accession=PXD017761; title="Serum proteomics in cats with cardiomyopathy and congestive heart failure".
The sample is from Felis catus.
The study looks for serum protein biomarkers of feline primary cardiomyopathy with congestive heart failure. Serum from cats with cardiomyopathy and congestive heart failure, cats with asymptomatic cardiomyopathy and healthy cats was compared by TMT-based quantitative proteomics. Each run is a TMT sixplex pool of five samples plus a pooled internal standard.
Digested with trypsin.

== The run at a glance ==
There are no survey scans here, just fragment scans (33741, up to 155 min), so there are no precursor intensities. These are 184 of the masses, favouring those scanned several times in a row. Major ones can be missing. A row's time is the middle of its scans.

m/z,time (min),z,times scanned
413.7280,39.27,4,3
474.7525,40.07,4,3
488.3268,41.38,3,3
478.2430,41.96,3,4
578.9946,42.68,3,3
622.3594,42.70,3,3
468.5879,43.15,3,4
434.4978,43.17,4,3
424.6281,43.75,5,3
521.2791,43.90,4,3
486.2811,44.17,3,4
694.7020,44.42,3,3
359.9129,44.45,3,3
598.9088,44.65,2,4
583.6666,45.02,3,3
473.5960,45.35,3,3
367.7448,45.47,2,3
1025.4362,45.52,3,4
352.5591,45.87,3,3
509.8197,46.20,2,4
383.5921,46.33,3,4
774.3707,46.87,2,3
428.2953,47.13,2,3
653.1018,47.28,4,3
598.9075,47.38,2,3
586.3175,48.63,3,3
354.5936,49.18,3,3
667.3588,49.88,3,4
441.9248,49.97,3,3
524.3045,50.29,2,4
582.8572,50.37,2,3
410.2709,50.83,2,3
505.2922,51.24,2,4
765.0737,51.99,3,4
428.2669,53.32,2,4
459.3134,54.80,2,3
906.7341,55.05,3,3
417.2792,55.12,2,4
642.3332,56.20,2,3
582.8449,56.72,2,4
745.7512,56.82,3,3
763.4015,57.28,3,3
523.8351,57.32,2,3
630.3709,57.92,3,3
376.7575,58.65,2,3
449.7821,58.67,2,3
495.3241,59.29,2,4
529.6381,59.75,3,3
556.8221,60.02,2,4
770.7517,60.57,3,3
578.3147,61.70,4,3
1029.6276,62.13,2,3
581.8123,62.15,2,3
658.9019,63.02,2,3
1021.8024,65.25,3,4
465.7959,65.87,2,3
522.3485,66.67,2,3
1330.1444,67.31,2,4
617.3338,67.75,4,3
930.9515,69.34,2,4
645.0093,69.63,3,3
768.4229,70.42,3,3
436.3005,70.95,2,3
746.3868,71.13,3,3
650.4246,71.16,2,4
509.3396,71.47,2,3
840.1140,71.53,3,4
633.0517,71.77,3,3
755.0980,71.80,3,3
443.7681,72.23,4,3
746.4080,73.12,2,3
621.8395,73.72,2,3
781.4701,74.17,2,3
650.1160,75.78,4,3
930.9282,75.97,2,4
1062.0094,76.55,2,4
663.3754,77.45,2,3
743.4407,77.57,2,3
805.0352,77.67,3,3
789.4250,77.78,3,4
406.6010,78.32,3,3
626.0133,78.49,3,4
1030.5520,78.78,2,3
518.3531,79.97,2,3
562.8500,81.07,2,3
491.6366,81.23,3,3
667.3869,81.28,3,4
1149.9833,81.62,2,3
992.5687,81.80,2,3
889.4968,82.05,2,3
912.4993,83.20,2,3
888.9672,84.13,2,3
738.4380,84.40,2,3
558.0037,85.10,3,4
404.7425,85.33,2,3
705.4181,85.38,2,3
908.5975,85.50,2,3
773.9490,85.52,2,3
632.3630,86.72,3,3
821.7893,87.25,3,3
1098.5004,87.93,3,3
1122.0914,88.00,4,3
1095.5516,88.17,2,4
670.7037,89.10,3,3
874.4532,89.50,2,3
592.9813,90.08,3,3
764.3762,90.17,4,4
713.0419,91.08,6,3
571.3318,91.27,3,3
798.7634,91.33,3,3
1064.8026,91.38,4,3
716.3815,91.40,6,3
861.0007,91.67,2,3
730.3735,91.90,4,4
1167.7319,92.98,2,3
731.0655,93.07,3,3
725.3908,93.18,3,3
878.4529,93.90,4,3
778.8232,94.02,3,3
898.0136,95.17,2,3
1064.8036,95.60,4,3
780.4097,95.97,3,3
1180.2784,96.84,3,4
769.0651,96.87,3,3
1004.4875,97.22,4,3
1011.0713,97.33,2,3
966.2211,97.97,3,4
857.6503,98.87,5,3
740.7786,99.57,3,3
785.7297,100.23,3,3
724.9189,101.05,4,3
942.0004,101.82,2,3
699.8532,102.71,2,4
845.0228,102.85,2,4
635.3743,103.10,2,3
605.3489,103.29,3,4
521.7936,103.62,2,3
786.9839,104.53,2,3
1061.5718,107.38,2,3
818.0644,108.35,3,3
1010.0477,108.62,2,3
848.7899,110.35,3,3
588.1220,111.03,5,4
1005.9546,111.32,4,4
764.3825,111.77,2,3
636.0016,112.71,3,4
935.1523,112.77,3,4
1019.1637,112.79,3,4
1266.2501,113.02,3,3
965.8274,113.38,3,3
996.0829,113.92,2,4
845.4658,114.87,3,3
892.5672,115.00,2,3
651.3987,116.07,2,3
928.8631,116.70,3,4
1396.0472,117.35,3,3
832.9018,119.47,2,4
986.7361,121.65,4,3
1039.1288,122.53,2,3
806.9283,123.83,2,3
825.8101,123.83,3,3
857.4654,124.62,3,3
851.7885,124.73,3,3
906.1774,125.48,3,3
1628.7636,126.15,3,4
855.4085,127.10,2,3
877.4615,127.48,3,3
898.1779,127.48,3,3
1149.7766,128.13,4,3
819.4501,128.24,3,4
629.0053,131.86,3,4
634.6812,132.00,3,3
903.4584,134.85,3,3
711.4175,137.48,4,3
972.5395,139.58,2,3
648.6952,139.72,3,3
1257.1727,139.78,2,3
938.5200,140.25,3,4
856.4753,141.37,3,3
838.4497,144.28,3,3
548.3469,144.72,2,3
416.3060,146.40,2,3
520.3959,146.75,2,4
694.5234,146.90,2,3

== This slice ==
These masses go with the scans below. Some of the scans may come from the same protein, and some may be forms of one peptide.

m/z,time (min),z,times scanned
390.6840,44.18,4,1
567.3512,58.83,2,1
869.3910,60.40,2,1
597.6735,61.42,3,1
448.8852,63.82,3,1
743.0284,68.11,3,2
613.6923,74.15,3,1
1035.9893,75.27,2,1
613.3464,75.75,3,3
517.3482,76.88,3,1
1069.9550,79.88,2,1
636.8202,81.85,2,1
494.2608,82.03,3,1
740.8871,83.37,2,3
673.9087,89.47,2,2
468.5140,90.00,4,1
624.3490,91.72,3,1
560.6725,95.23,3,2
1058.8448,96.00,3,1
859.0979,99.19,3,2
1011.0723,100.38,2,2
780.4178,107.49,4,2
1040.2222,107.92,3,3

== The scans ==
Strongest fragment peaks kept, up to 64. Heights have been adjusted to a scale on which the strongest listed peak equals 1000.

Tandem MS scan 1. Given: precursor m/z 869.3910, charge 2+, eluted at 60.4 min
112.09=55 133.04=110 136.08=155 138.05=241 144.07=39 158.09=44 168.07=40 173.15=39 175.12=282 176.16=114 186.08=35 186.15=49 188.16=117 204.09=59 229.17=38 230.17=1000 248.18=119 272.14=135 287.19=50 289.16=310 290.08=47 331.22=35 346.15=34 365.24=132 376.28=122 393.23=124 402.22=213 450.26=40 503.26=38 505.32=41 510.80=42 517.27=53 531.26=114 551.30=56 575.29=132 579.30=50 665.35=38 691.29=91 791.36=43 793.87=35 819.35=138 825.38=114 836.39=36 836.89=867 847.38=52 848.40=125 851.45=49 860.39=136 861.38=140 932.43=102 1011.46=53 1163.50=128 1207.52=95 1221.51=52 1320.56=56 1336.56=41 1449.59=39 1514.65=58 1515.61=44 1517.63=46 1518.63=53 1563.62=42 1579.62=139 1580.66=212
Fragment matches: 175.12 y1+ +R, 289.16 y2+ +N, 517.27 y4+ +VE, 1207.52 y9+, 1336.56 y10+ +E, 287.19 b1+ +[TMT6plex]-G, 402.22 b2+ +D, 531.26 b3+ +E, 691.29 b4+ +C[Carbamidomethyl], 819.35 b5+ +Q, 932.43 b6+ +L, 1221.51 b8+ +C[Carbamidomethyl]E, 1320.56 b9+ +V, 1449.59 b10+ +E, 158.09 y1-NH3+, 272.14 y2-NH3+, 503.26 a3+, 791.36 a5+, 860.39 p-H2O++, 112.09 Imm-R-NH3, 133.04 Imm-C(cam), 230.17 whole tag
Sequences that fit:
#1 [TMT6plex]-GDEC[Carbamidomethyl]QLC[Carbamidomethyl]EVENR	confident, 99%

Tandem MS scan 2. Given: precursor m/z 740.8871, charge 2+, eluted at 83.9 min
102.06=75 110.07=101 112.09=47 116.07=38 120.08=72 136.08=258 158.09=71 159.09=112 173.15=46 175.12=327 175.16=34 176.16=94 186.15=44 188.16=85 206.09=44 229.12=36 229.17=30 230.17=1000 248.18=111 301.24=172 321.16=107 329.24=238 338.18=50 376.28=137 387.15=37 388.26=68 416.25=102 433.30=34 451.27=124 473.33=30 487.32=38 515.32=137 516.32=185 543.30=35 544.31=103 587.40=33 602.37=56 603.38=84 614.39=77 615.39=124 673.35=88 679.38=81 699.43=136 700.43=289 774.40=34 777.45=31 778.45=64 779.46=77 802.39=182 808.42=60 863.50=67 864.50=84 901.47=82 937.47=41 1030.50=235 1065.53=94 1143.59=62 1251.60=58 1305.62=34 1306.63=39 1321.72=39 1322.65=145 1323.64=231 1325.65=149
Fragment matches: 175.12 y1+ +R, 338.18 y2+ +Y, 451.27 y3+ +L, 679.38 y5+ +VE, 808.42 y6+ +E, 937.47 y7+ +E, 1065.53 y8+ +Q, 416.25 b1+ +[TMT6plex]-W, 544.31 b2+ +Q, 673.35 b3+ +E, 802.39 b4+ +E, 901.47 b5+ +V, 1030.50 b6+ +E, 1143.59 b7+ +L, 158.09 y1-NH3+, 321.16 y2-NH3+, 388.26 a1+, 516.32 a2+, 774.40 a4+, 387.15 internal QEE, 102.06 Imm-E, 112.09 Imm-R-NH3, 136.08 Imm-Y, 159.09 Imm-W, 230.17 whole tag
Sequences that fit:
#1 [TMT6plex]-WQEEVELYR	confident, 99%

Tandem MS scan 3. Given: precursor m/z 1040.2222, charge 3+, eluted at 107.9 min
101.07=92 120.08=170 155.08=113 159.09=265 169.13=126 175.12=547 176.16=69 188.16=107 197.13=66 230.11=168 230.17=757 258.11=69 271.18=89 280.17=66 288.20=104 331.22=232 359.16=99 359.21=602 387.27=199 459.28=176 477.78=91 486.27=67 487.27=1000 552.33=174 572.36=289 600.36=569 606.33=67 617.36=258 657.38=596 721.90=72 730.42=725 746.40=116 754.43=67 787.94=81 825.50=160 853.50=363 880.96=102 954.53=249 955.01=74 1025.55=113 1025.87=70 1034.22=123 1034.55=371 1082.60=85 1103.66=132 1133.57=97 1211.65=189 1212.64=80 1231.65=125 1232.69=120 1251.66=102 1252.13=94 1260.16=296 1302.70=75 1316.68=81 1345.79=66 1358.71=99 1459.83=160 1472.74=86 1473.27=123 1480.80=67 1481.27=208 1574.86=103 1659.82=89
Fragment matches: 175.12 y1+ +R, 288.20 y2+ +L, 387.27 y3+ +V, 617.36 y5+ +TE, 746.40 y6+ +E, 1103.66 y7+ +K[TMT6plex], 552.33 y7++, 1232.69 y8+ +E, 1345.79 y9+ +L, 1459.83 y10+ +N, 730.42 y10++, 1574.86 y11+ +D, 787.94 y11++, 880.96 y12++ +W, 1133.57 y16++, 1231.65 y18++ +PV, 1260.16 y19++ +G, 1316.68 y20++ +I, 359.21 b1+ +[TMT6plex]-E, 487.27 b2+ +Q, 600.36 b3+ +I, 657.38 b4+ +G, 754.43 b5+ +P, 853.50 b6+ +V, 954.53 b7+ +T, 1082.60 b8+ +Q, 1211.65 b9+ +E, 1358.71 b10+ +F, 1659.82 b12+ +WD, 1251.66 b17++, 271.18 y2-NH3+, 721.90 y10-NH3++, 331.22 a1+, 459.28 a2+, 572.36 a3+, 825.50 a6+, 1034.22 p-H2O+++, 1034.55 p-NH3+++, 155.08 internal GP, 169.13 internal PV-CO, 197.13 internal PV, 230.11 internal TQ, 258.11 internal QE, 359.16 internal TQE, 101.07 Imm-Q, 120.08 Imm-F, 159.09 Imm-W, 230.17 whole tag
Sequences that fit:
#1 [TMT6plex]-EQIGPVTQEFWDNLEK[TMT6plex]ETEVLR	confident, 99%

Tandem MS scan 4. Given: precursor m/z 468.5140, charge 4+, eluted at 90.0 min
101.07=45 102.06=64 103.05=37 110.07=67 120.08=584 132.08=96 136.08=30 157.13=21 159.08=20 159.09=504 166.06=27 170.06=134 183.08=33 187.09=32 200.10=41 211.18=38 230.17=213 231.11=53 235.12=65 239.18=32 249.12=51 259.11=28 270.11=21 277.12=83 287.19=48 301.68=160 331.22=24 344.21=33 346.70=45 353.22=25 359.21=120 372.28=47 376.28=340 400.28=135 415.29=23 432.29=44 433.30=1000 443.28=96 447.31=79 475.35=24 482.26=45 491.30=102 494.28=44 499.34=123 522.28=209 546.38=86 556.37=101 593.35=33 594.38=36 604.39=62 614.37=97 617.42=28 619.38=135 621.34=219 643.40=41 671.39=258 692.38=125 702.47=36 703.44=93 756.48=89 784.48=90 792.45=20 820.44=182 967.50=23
Fragment matches: 376.28 y1+ +K[TMT6plex], 433.30 y2+ +G, 546.38 y3+ +L, 617.42 y4+ +A, 359.21 b1+ +[TMT6plex]-E, 522.28 b2+ +Y, 621.34 b3+ +V, 692.38 b4+ +A, 820.44 b5+ +Q, 967.50 b6+ +F, 415.29 y2-H2O+, 344.21 y5-NH3++, 331.22 a1+, 494.28 a2+, 593.35 a3+, 792.45 a5+, 159.08 internal AS, 200.10 internal AQ, 249.12 internal FE-CO, 259.11 internal FE-H2O, 277.12 internal FE, 101.07 Imm-Q, 102.06 Imm-E, 120.08 Imm-F, 136.08 Imm-Y, 230.17 whole tag
Sequences that fit:
#1 [TMT6plex]-EYVAQFEASALGK[TMT6plex]	confident, 99%

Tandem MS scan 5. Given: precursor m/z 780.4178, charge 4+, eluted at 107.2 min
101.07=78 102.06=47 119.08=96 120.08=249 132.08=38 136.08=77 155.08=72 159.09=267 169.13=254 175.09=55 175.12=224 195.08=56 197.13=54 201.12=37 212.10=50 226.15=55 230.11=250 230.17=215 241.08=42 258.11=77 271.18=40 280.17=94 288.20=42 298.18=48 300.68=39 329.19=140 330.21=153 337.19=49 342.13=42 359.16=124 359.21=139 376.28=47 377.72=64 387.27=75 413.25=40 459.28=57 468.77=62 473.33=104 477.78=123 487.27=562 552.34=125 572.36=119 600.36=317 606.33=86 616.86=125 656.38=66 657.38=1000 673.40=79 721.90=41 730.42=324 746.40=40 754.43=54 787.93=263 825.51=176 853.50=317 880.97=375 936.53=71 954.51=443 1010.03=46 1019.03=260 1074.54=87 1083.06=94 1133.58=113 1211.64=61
Same neutral mass as scan 3, in a different charge state. The peaks in common include that scan's y2+, y3+, y6+, y7++, y10++, y11++, y12++ and y16++.
Fragment matches: 175.12 y1+ +R, 288.20 y2+ +L, 387.27 y3+ +V, 746.40 y6+ +ETE, 552.34 y7++ +K[TMT6plex], 616.86 y8++ +E, 673.40 y9++ +L, 730.42 y10++ +N, 787.93 y11++ +D, 880.97 y12++ +W, 954.51 y13++ +F, 1019.03 y14++ +E, 1083.06 y15++ +Q, 1133.58 y16++ +T, 359.21 b1+ +[TMT6plex]-E, 487.27 b2+ +Q, 600.36 b3+ +I, 657.38 b4+ +G, 754.43 b5+ +P, 853.50 b6+ +V, 1211.64 b9+ +TQE, 271.18 y2-NH3+, 721.90 y10-NH3++, 1010.03 y14-H2O++, 1074.54 y15-NH3++, 936.53 b7-H2O+, 459.28 a2+, 572.36 a3+, 825.51 a6+, 155.08 internal GP, 169.13 internal PV-CO, 197.13 internal PV, 201.12 internal VT, 212.10 internal TQ-H2O, 230.11 internal TQ, 258.11 internal QE, 280.17 internal PVT-H2O, 298.18 internal PVT, 359.16 internal TQE, 101.07 Imm-Q, 102.06 Imm-E, 120.08 Imm-F, 159.09 Imm-W, 230.17 whole tag
Sequences that fit:
#1 [TMT6plex]-EQIGPVTQEFWDNLEK[TMT6plex]ETEVLR	confident, 99%

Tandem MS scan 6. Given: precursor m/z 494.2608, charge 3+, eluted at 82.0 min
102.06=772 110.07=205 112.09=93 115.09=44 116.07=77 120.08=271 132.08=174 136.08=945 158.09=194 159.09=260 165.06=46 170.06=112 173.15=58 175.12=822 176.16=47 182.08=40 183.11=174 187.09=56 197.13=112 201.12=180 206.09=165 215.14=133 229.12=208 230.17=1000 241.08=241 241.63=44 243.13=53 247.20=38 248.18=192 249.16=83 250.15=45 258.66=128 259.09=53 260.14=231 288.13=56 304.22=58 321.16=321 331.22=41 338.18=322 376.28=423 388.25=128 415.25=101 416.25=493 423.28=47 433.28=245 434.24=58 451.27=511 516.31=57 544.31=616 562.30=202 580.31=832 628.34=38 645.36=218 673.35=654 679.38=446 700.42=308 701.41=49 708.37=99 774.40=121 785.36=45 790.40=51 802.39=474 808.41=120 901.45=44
The same neutral mass as scan 2, in a different charge state, but 2 min earlier. Recurring here: scan 2's b2+, b3+, b4+, b5+, y1+, y2+, y3+ and y5+.
Fragment matches: 175.12 y1+ +R, 338.18 y2+ +Y, 451.27 y3+ +L, 580.31 y4+ +E, 679.38 y5+ +V, 416.25 b1+ +[TMT6plex]-W, 544.31 b2+ +Q, 673.35 b3+ +E, 802.39 b4+ +E, 901.45 b5+ +V, 158.09 y1-NH3+, 321.16 y2-NH3+, 434.24 y3-NH3+, 562.30 y4-H2O+, 790.40 y6-H2O+, 785.36 b4-NH3+, 388.25 a1+, 516.31 a2+, 645.36 a3+, 774.40 a4+, 201.12 internal EV-CO, 215.14 internal EL-CO, 229.12 internal EV, 241.08 internal EE-H2O, 243.13 internal EL, 259.09 internal EE, 102.06 Imm-E, 112.09 Imm-R-NH3, 136.08 Imm-Y, 159.09 Imm-W, 230.17 whole tag
Sequences that fit:
#1 [TMT6plex]-WQEEVELYR	confident, 99%

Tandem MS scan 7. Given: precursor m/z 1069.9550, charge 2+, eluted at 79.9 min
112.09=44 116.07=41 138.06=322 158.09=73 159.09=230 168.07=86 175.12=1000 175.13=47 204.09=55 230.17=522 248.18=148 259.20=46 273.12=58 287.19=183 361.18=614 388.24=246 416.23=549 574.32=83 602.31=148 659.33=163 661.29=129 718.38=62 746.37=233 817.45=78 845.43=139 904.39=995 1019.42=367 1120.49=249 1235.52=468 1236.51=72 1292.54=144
Fragment matches: 175.12 y1+ +R, 361.18 y3+ +AD, 661.29 y6+ +GQD, 904.39 y8+ +GW, 1019.42 y9+ +D, 287.19 b1+ +[TMT6plex]-G, 416.23 b2+ +E, 602.31 b3+ +W, 659.33 b4+ +G, 746.37 b5+ +S, 845.43 b6+ +V, 1120.49 b8+ +C[Carbamidomethyl]D, 1235.52 b9+ +D, 1292.54 b10+ +G, 158.09 y1-NH3+, 273.12 y2-NH3+, 259.20 a1+, 388.24 a2+, 574.32 a3+, 718.38 a5+, 112.09 Imm-R-NH3, 159.09 Imm-W, 230.17 whole tag
Sequences that fit:
#1 [TMT6plex]-GEWGSVC[Carbamidomethyl]DDGWGQDADR	confident, 99%

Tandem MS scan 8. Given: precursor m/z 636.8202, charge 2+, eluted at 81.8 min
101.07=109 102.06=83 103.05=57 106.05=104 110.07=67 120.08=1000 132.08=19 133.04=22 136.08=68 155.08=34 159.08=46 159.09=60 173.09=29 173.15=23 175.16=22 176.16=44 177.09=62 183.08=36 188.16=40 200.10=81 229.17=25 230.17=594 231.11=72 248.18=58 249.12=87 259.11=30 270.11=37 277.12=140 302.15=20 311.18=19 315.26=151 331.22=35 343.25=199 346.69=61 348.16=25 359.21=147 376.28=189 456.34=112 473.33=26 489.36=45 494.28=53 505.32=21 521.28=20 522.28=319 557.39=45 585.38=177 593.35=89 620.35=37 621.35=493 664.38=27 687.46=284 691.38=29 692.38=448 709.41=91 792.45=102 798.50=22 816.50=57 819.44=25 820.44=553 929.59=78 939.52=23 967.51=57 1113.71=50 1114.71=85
Compared with scan 4, the neutral mass is about 598.40 Da lighter. The peaks in common include scan 4's b1+, b2+, b3+, b4+, b5+ and b6+.
Fragment matches: 106.05 y1+ +S, 177.09 y2+ +A, 359.21 b1+ +[TMT6plex]-E, 522.28 b2+ +Y, 621.35 b3+ +V, 692.38 b4+ +A, 820.44 b5+ +Q, 967.51 b6+ +F, 159.08 y2-H2O+, 331.22 a1+, 494.28 a2+, 593.35 a3+, 792.45 a5+, 939.52 a6+, 200.10 internal AQ, 249.12 internal FE-CO, 259.11 internal FE-H2O, 277.12 internal FE, 348.16 internal FEA, 101.07 Imm-Q, 102.06 Imm-E, 120.08 Imm-F, 136.08 Imm-Y, 230.17 whole tag
Sequences that fit:
#1 [TMT6plex]-EYVAQFEAS	confident, 99%

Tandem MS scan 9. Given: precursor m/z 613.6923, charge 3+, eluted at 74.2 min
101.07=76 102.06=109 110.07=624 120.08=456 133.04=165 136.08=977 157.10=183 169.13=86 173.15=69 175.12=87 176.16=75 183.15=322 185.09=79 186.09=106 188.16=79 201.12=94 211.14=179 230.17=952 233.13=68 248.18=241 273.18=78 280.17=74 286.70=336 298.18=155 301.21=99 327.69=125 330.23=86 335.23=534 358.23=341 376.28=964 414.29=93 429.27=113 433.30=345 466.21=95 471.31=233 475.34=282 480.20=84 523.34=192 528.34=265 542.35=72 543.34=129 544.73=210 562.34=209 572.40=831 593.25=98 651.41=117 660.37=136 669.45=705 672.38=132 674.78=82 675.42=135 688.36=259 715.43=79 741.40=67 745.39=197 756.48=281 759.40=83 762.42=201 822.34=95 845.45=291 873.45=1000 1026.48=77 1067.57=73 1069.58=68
Fragment matches: 376.28 y1+ +K[TMT6plex], 475.34 y2+ +V, 572.40 y3+ +P, 286.70 y3++, 669.45 y4+ +P, 335.23 y4++, 756.48 y5+ +S, 358.23 b1+ +[TMT6plex]-Q, 471.31 b2+ +L, 528.34 b3+ +G, 688.36 b4+ +C[Carbamidomethyl], 745.39 b5+ +G, 873.45 b6+ +Q, 330.23 a1+, 660.37 a4+, 845.45 a6+, 157.10 internal SP-CO, 183.15 internal PL-CO, 185.09 internal SP, 186.09 internal GQ, 201.12 internal LS, 211.14 internal PL, 280.17 internal PLS-H2O, 298.18 internal PLS, 101.07 Imm-Q, 133.04 Imm-C(cam), 230.17 whole tag
Sequences that fit:
#1 [TMT6plex]-QLGC[Carbamidomethyl]GQPLSPPVK[TMT6plex]	confident, 99%

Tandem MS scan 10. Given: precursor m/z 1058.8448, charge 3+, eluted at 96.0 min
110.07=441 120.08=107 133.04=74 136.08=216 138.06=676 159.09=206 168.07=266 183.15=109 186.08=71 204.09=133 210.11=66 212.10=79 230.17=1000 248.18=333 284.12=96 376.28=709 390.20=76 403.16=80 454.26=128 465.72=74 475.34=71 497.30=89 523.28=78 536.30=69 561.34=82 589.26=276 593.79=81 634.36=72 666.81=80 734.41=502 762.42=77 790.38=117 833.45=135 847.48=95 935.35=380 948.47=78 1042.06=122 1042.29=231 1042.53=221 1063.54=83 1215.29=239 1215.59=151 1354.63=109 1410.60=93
Fragment matches: 376.28 y1+ +K[TMT6plex], 634.36 y3+ +EE, 762.42 y4+ +Q, 833.45 y5+ +A, 1063.54 y7+ +TE, 390.20 b1+ +[TMT6plex]-C[Carbamidomethyl], 790.38 b4+ +VWD, 1410.60 b10+, 133.04 Imm-C(cam), 159.09 Imm-W, 230.17 whole tag
Sequences that fit:
#1 [TMT6plex]-C[Carbamidomethyl]VWDTGSSQC[Carbamidomethyl]ISWELATEAQEEK[TMT6plex] via the M+2 peak	probable, 90%

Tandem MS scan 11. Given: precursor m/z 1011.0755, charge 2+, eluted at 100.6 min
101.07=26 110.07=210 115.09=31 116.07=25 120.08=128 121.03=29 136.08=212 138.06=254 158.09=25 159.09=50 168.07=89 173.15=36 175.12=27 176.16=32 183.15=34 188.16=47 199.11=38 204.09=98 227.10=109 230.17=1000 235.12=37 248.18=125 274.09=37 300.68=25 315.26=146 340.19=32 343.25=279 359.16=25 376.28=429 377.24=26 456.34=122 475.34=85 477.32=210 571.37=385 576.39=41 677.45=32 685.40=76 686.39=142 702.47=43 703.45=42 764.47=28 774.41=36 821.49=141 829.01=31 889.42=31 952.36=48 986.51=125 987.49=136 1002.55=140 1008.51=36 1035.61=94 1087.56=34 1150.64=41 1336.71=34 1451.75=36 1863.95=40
Fragment matches: 376.28 y1+ +K[TMT6plex], 477.32 y2+ +T, 576.39 y3+ +V, 677.45 y4+ +T, 764.47 y5+ +S, 821.49 y6+ +G, 1035.61 y8+ +TL, 1150.64 y9+ +D, 1336.71 y10+ +W, 343.25 b1+ +[TMT6plex]-L, 456.34 b2+ +L, 571.37 b3+ +D, 685.40 b4+ +N, 986.51 b6+ +WD, 1087.56 b7+ +T, 774.41 y12-H2O++, 315.26 a1+, 1002.55 p-NH3++, 159.09 Imm-W, 230.17 whole tag
Sequences that fit:
#1 [TMT6plex]-LLDNWDTLGSTVTK[TMT6plex]	confident, 99%

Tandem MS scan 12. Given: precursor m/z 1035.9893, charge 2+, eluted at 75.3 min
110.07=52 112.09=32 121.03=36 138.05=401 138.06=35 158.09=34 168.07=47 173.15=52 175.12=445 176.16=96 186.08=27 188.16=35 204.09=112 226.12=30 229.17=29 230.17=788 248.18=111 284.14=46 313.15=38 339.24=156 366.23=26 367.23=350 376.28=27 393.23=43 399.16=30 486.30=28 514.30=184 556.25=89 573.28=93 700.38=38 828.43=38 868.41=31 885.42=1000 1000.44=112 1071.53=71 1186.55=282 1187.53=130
Fragment matches: 175.12 y1+ +R, 573.28 y4+ +PWD, 885.42 y7+ +PQS, 1000.44 y8+ +D, 367.23 b1+ +[TMT6plex]-H, 514.30 b2+ +F, 700.38 b3+ +W, 828.43 b4+ +Q, 1071.53 b6+ +QD, 1186.55 b7+ +D, 158.09 y1-NH3+, 556.25 y4-NH3+, 339.24 a1+, 486.30 a2+, 226.12 internal PQ, 284.14 internal PW, 313.15 internal PQS, 399.16 internal PWD, 110.07 Imm-H, 112.09 Imm-R-NH3, 230.17 whole tag
Sequences that fit:
#1 [TMT6plex]-HFWQQDDPQSPWDR	confident, 99%

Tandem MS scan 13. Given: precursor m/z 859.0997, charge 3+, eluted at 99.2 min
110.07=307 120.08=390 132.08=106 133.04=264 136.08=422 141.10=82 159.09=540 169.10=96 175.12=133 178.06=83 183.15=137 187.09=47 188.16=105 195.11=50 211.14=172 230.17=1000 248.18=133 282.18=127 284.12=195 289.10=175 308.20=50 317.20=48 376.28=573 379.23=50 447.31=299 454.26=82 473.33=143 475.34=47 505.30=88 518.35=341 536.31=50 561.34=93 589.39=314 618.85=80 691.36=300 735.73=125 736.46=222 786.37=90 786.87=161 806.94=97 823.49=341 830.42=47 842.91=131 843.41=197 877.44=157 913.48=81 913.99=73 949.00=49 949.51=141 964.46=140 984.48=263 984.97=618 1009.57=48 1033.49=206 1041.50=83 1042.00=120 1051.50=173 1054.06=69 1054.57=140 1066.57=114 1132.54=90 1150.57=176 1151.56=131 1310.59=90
Fragment matches: 376.28 y1+ +K[TMT6plex], 447.31 y2+ +A, 518.35 y3+ +A, 589.39 y4+ +A, 736.46 y5+ +F, 823.49 y6+ +S, 1009.57 y7+ +W, 505.30 b2+ +[TMT6plex]-FQ, 691.36 b4+ +GE, 877.44 b5+ +W, 964.46 b6+ +S, 1051.50 b7+ +S, 1150.57 b8+ +V, 1310.59 b9+ +C[Carbamidomethyl], 1033.49 b7-H2O+, 289.10 internal C[Carbamidomethyl]Q, 120.08 Imm-F, 133.04 Imm-C(cam), 159.09 Imm-W, 230.17 whole tag
Sequences that fit:
#1 [TMT6plex]-FQGEWSSVC[Carbamidomethyl]QAGWSFAAAK[TMT6plex]	confident, 99%

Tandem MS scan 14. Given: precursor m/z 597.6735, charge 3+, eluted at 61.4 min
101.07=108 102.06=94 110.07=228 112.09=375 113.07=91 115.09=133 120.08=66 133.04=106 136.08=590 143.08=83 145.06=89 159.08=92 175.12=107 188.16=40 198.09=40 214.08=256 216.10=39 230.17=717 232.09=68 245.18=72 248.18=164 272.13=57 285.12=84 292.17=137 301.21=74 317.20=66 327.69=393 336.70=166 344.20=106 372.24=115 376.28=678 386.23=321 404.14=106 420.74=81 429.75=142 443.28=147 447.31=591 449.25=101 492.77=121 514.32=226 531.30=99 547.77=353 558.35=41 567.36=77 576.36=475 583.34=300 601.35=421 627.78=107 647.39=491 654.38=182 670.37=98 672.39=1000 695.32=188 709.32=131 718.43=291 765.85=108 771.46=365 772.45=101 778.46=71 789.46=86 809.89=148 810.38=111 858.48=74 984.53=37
Fragment matches: 376.28 y1+ +K[TMT6plex], 447.31 y2+ +A, 576.36 y3+ +E, 647.39 y4+ +A, 718.43 y5+ +A, 789.46 y6+ +A, 301.21 b1+ +[TMT6plex]-A, 372.24 b2+ +A, 443.28 b3+ +A, 514.32 b4+ +A, 601.35 b5+ +S, 672.39 b6+ +A, 771.46 b7+ +V, 858.48 b8+ +S, 558.35 y3-H2O+, 386.23 y6-H2O++, 429.75 y7-H2O++, 583.34 b5-H2O+, 654.38 b6-H2O+, 984.53 b10-H2O+, 115.09 internal AA-CO, 143.08 internal AA, 145.06 internal SG, 159.08 internal AS, 198.09 internal GSA-H2O, 214.08 internal SGS-H2O, 216.10 internal GSA, 232.09 internal SGS, 272.13 internal AAE, 102.06 Imm-E, 230.17 whole tag
Sequences that fit:
#1 [TMT6plex]-AAAASAVSGSAAAEAK[TMT6plex]	confident, 99%

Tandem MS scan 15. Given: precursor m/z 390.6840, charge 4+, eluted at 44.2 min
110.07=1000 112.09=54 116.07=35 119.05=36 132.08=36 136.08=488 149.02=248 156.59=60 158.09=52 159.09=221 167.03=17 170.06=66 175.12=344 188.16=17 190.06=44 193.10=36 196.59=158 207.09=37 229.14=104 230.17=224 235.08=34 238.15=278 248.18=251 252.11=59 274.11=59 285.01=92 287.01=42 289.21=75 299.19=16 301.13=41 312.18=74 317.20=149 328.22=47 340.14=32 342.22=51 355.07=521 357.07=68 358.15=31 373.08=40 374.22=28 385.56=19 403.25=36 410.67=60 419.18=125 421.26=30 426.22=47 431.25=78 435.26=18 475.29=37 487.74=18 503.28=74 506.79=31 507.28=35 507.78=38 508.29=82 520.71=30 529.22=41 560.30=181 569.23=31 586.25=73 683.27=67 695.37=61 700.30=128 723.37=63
Fragment matches: 175.12 y1+ +R, 312.18 y2+ +H, 156.59 y2++, 426.22 y3+ +N, 586.25 y4+ +C[Carbamidomethyl], 700.30 y5+ +N, 419.18 y6++ +H, 529.22 y8++ +GY, 317.20 b1+ +[TMT6plex]-S, 503.28 b2+ +W, 560.30 b3+ +G, 723.37 b4+ +Y, 487.74 b6++ +HN, 158.09 y1-NH3+, 569.23 y4-NH3+, 683.27 y5-NH3+, 410.67 y6-NH3++, 520.71 y8-NH3++, 289.21 a1+, 475.29 a2+, 695.37 a4+, 252.11 internal HN, 301.13 internal YH, 358.15 internal GYH, 110.07 Imm-H, 112.09 Imm-R-NH3, 136.08 Imm-Y, 159.09 Imm-W, 230.17 whole tag
Sequences that fit:
#1 [TMT6plex]-SWGYHNC[Carbamidomethyl]NHR	confident, 99%

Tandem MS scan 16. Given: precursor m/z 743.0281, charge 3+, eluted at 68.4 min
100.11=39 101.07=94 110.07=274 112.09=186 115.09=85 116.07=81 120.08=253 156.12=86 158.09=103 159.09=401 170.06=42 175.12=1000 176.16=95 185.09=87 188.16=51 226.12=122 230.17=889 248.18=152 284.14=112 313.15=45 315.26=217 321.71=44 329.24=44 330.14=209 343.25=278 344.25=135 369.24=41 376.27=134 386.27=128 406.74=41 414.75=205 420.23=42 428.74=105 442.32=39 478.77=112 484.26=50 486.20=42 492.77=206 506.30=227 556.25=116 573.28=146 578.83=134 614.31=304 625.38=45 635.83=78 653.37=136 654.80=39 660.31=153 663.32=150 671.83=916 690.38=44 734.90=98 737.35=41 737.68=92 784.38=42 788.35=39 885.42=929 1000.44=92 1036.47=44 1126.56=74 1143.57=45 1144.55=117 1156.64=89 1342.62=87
Against scan 12, this peptide measures about 156.10 Da heavier. The peaks in common include that scan's y1+, y4+, y7+ and y8+.
Fragment matches: 175.12 y1+ +R, 573.28 y4+ +PWD, 660.31 y5+ +S, 788.35 y6+ +Q, 885.42 y7+ +P, 1000.44 y8+ +D, 386.27 b1+ +[TMT6plex]-R, 428.74 b4++ +HFW, 492.77 b5++ +Q, 614.31 b7++ +QD, 671.83 b8++ +D, 784.38 b10++ +PQ, 158.09 y1-NH3+, 556.25 y4-NH3+, 506.30 b2-NH3+, 653.37 b3-NH3+, 420.23 b4-NH3++, 484.26 b5-NH3++, 663.32 b8-NH3++, 737.35 p-NH3+++, 185.09 internal SP, 226.12 internal PQ, 284.14 internal PW, 313.15 internal PQS, 486.20 internal SPWD, 101.07 Imm-Q, 110.07 Imm-H, 112.09 Imm-R-NH3, 120.08 Imm-F, 159.09 Imm-W, 230.17 whole tag, 737.68 p-NH3+++ isotope
Sequences that fit:
#1 [TMT6plex]-RHFWQQDDPQSPWDR	confident, 99%

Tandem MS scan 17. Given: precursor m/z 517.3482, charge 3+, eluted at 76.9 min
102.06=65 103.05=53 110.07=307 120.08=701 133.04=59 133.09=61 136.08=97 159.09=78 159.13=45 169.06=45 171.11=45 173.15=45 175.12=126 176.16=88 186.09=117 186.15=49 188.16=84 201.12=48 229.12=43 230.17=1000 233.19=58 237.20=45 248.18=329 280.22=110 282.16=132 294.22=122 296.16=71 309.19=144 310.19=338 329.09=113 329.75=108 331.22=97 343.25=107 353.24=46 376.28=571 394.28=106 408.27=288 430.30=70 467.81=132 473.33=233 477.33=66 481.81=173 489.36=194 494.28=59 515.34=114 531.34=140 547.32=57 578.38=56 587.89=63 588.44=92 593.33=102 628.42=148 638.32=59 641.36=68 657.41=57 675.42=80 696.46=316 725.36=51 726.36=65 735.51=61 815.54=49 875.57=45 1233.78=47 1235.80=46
Fragment matches: 376.28 y1+ +K[TMT6plex], 489.36 y2+ +L, 735.51 y4+ +FV, 294.22 b1++ +[TMT6plex]-K[TMT6plex], 815.54 b3+ +VE, 408.27 b3++, 481.81 b4++ +F, 531.34 b5++ +V, 587.89 b6++ +L, 102.06 Imm-E, 120.08 Imm-F, 230.17 whole tag
Sequences that fit:
#1 [TMT6plex]-K[TMT6plex]VEFVLK[TMT6plex]	probable, 95%

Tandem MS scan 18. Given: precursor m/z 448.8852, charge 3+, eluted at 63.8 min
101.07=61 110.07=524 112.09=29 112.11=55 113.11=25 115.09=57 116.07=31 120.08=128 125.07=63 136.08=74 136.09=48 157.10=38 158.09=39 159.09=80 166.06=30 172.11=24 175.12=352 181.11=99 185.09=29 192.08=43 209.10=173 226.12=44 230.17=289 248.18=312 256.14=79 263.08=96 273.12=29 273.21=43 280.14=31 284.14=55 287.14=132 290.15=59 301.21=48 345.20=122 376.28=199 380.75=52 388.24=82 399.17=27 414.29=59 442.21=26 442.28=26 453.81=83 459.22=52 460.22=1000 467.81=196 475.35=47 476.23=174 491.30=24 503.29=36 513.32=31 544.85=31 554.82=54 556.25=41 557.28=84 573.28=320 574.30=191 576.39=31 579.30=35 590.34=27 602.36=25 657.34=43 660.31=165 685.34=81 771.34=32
Against scan 12, the neutral mass is about 726.33 Da lighter. Recurring here: that scan's y1+ and y4+. Moved by the same mass: that scan's b6+ to 345.20 (b1+ here), b7+ to 460.22 (b2+ here).
Fragment matches: 175.12 y1+ +R, 290.15 y2+ +D, 476.23 y3+ +W, 573.28 y4+ +P, 287.14 y4++, 660.31 y5+ +S, 345.20 b1+ +[TMT6plex]-D, 460.22 b2+ +D, 557.28 b3+ +P, 685.34 b4+ +Q, 158.09 y1-NH3+, 273.12 y2-NH3+, 556.25 y4-NH3+, 771.34 y6-NH3+, 442.21 b2-H2O+, 657.34 a4+, 157.10 internal SP-CO, 185.09 internal SP, 226.12 internal PQ, 256.14 internal PW-CO, 284.14 internal PW, 399.17 internal PWD, 101.07 Imm-Q, 112.09 Imm-R-NH3, 159.09 Imm-W, 230.17 whole tag
Sequences that fit:
#1 [TMT6plex]-DDPQSPWDR	confident, 99%

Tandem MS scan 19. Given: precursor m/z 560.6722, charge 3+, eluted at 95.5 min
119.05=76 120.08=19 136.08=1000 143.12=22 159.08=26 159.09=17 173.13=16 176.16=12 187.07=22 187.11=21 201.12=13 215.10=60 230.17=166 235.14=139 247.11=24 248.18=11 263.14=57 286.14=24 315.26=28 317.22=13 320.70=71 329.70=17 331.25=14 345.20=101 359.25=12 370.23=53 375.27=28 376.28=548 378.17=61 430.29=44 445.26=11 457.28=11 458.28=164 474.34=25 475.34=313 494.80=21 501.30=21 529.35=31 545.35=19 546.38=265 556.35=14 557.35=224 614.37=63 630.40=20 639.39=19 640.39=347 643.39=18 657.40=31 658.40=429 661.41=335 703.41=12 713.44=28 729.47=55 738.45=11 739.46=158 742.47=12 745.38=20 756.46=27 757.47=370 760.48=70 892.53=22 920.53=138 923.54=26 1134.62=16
Fragment matches: 376.28 y1+ +K[TMT6plex], 475.34 y2+ +V, 546.38 y3+ +A, 661.41 y4+ +D, 760.48 y5+ +V, 923.54 y6+ +Y, 345.20 b1+ +[TMT6plex]-D, 458.28 b2+ +L, 557.35 b3+ +V, 658.40 b4+ +T, 757.47 b5+ +V, 920.53 b6+ +Y, 1134.62 b8+ +VD, 359.25 y1-NH3+, 643.39 y4-H2O+, 742.47 y5-H2O+, 640.39 b4-H2O+, 739.46 b5-H2O+, 430.29 a2+, 529.35 a3+, 630.40 a4+, 729.47 a5+, 892.53 a6+, 159.08 internal DA-CO, 173.13 internal VT-CO, 187.07 internal DA, 187.11 internal VD-CO, 201.12 internal VT, 215.10 internal VD, 235.14 internal VY-CO, 263.14 internal VY, 286.14 internal VDA, 378.17 internal YVD, 136.08 Imm-Y, 230.17 whole tag
Sequences that fit:
#1 [TMT6plex]-DLVTVYVDAVK[TMT6plex]	confident, 99%

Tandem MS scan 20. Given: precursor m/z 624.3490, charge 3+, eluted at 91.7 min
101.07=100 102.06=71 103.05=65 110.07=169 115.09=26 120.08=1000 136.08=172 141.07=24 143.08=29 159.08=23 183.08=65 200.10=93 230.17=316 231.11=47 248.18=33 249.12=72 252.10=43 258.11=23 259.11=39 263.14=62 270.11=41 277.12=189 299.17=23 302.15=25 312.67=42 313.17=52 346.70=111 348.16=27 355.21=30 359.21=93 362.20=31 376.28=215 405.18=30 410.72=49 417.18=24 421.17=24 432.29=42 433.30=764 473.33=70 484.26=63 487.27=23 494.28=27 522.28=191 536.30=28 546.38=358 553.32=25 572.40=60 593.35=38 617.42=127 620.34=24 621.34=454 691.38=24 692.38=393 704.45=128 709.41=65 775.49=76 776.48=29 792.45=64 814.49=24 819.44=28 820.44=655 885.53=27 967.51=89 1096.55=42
Same neutral mass as scan 4, at another charge, but 2 min later. Recurring here: that scan's b3+, b4+, b5+, b6+, y1+, y2+, y3+ and y4+.
Fragment matches: 376.28 y1+ +K[TMT6plex], 433.30 y2+ +G, 546.38 y3+ +L, 617.42 y4+ +A, 704.45 y5+ +S, 775.49 y6+ +A, 359.21 b1+ +[TMT6plex]-E, 522.28 b2+ +Y, 621.34 b3+ +V, 692.38 b4+ +A, 820.44 b5+ +Q, 967.51 b6+ +F, 1096.55 b7+ +E, 494.28 a2+, 593.35 a3+, 792.45 a5+, 141.07 internal AS-H2O, 159.08 internal AS, 200.10 internal AQ, 249.12 internal FE-CO, 259.11 internal FE-H2O, 263.14 internal YV, 277.12 internal FE, 299.17 internal VAQ, 348.16 internal FEA, 405.18 internal QFE, 101.07 Imm-Q, 102.06 Imm-E, 120.08 Imm-F, 136.08 Imm-Y, 230.17 whole tag
Sequences that fit:
#1 [TMT6plex]-EYVAQFEASALGK[TMT6plex]	confident, 99%

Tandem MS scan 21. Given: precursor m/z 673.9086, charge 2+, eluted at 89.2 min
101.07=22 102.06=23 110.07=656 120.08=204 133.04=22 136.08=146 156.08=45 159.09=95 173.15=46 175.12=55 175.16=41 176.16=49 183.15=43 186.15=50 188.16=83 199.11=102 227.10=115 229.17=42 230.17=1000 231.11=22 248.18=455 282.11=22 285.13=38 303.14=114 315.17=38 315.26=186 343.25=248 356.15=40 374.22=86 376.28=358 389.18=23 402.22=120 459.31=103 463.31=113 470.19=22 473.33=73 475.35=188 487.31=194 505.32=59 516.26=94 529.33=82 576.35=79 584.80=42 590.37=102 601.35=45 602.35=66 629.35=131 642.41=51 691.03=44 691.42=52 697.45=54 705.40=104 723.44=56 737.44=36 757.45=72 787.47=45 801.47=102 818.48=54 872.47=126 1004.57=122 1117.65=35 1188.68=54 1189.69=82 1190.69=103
Fragment matches: 376.28 y1+ +K[TMT6plex], 475.35 y2+ +V, 590.37 y3+ +D, 705.40 y4+ +D, 818.48 y5+ +L, 1004.57 y6+ +W, 343.25 b1+ +[TMT6plex]-I, 529.33 b2+ +W, 642.41 b3+ +L, 757.45 b4+ +D, 872.47 b5+ +D, 315.26 a1+, 159.09 Imm-W, 230.17 whole tag
Sequences that fit:
#1 [TMT6plex]-IWLDDVK[TMT6plex]	confident, 99%

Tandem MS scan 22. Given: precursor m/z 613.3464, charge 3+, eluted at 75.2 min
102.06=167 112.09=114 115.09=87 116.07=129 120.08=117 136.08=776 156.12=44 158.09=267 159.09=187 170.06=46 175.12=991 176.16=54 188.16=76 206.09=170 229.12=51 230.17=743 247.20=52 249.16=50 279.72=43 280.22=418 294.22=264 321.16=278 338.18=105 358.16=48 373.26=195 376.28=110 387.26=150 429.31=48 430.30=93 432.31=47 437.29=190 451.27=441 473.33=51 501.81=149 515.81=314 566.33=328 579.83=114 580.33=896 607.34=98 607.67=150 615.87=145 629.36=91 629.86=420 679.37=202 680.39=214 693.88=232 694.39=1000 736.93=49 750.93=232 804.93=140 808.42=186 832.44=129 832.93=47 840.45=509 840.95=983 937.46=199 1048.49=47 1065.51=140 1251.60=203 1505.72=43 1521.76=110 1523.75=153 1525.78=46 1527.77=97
Against scan 6, this peptide measures about 357.26 Da heavier. Recurring here: that scan's y1+, y2+ and y5+.
Fragment matches: 175.12 y1+ +R, 338.18 y2+ +Y, 679.37 y5+ +VEL, 808.42 y6+ +E, 937.46 y7+ +E, 1065.51 y8+ +Q, 1251.60 y9+ +W, 294.22 b1++ +[TMT6plex]-K[TMT6plex], 387.26 b2++ +W, 515.81 b4++ +QE, 580.33 b5++ +E, 629.86 b6++ +V, 694.39 b7++ +E, 750.93 b8++ +L, 158.09 y1-NH3+, 321.16 y2-NH3+, 1048.49 y8-NH3+, 607.34 p-H2O+++, 607.67 p-NH3+++, 229.12 internal EV, 358.16 internal EEV, 102.06 Imm-E, 112.09 Imm-R-NH3, 136.08 Imm-Y, 159.09 Imm-W, 230.17 whole tag
Sequences that fit:
#1 [TMT6plex]-K[TMT6plex]WQEEVELYR	confident, 99%

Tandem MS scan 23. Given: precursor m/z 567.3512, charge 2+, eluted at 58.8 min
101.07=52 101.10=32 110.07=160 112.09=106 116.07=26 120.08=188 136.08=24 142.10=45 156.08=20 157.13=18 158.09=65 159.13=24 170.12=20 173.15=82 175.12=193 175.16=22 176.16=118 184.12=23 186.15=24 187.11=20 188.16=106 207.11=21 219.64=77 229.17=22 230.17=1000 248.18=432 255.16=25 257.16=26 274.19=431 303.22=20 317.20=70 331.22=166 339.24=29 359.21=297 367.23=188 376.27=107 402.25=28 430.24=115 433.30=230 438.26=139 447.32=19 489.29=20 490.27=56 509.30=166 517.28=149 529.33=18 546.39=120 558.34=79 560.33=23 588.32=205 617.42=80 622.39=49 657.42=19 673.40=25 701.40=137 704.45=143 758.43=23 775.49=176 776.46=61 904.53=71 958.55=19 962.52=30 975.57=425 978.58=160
Against scan 20, this peptide measures about 737.34 Da lighter. Recurring here: that scan's b1+, y1+, y2+, y3+, y4+, y5+ and y6+.
Fragment matches: 376.27 y1+ +K[TMT6plex], 433.30 y2+ +G, 546.39 y3+ +L, 617.42 y4+ +A, 704.45 y5+ +S, 775.49 y6+ +A, 359.21 b1+ +[TMT6plex]-E, 517.28 b3+ +AS, 588.32 b4+ +A, 701.40 b5+ +L, 758.43 b6+ +G, 331.22 a1+, 402.25 a2+, 489.29 a3+, 560.33 a4+, 673.40 a5+, 558.34 p-H2O++, 230.17 whole tag
Sequences that fit:
#1 [TMT6plex]-EASALGK[TMT6plex]	confident, 99%

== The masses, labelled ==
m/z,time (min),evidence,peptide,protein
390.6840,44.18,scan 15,[TMT6plex]-SWGYHNC[Carbamidomethyl]NHR,PRSS12
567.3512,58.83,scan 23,[TMT6plex]-EASALGK[TMT6plex],APOA1
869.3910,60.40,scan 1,[TMT6plex]-GDEC[Carbamidomethyl]QLC[Carbamidomethyl]EVENR,ATRN
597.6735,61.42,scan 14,[TMT6plex]-AAAASAVSGSAAAEAK[TMT6plex],ATRN
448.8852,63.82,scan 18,[TMT6plex]-DDPQSPWDR,APOA1
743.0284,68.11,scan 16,[TMT6plex]-RHFWQQDDPQSPWDR,APOA1
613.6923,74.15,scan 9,[TMT6plex]-QLGC[Carbamidomethyl]GQPLSPPVK[TMT6plex],PRSS12
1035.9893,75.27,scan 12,[TMT6plex]-HFWQQDDPQSPWDR,APOA1
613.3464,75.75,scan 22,[TMT6plex]-K[TMT6plex]WQEEVELYR,APOA1
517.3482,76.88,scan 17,[TMT6plex]-K[TMT6plex]VEFVLK[TMT6plex],ATRN
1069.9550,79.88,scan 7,[TMT6plex]-GEWGSVC[Carbamidomethyl]DDGWGQDADR,PRSS12
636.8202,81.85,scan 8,[TMT6plex]-EYVAQFEAS,APOA1
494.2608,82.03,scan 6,[TMT6plex]-WQEEVELYR,APOA1
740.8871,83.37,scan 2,[TMT6plex]-WQEEVELYR,APOA1
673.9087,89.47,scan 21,[TMT6plex]-IWLDDVK[TMT6plex],PRSS12
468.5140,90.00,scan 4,[TMT6plex]-EYVAQFEASALGK[TMT6plex],APOA1
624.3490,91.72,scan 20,[TMT6plex]-EYVAQFEASALGK[TMT6plex],APOA1
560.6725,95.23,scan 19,[TMT6plex]-DLVTVYVDAVK[TMT6plex],APOA1
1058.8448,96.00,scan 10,[TMT6plex]-C[Carbamidomethyl]VWDTGSSQC[Carbamidomethyl]ISWELATEAQEEK[TMT6plex] via the M+2 peak,ATRN
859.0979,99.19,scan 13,[TMT6plex]-FQGEWSSVC[Carbamidomethyl]QAGWSFAAAK[TMT6plex],PRSS12
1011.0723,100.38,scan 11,[TMT6plex]-LLDNWDTLGSTVTK[TMT6plex],APOA1
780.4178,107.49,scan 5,[TMT6plex]-EQIGPVTQEFWDNLEK[TMT6plex]ETEVLR,APOA1
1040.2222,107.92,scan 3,[TMT6plex]-EQIGPVTQEFWDNLEK[TMT6plex]ETEVLR,APOA1

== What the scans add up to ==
- Scans 1, 10, 14 and 17: 4 peptides of Attractin (ATRN, A0ABI7Y719). These scans cover residues 73-88, 655-677, 820-826 and 1123-1134 of its 1418 residues.
- Scans 2, 3, 4, 5, 6, 8, 11, 12, 16, 18, 19, 20, 22 and 23: 11 peptides of Apolipoprotein A-I (APOA1, A0ABI7YH13). These scans cover residues 69-83, 86-96, 101-113, 119-132, 135-156 and 180-189 of its 316 residues.
- Scans 7, 9, 13, 15 and 21: 5 peptides of SRCR domain-containing protein (PRSS12, A0ABI7X0X3). These scans cover residues 302-320, 409-425, 430-442, 454-460 and 475-484 of its 514 residues.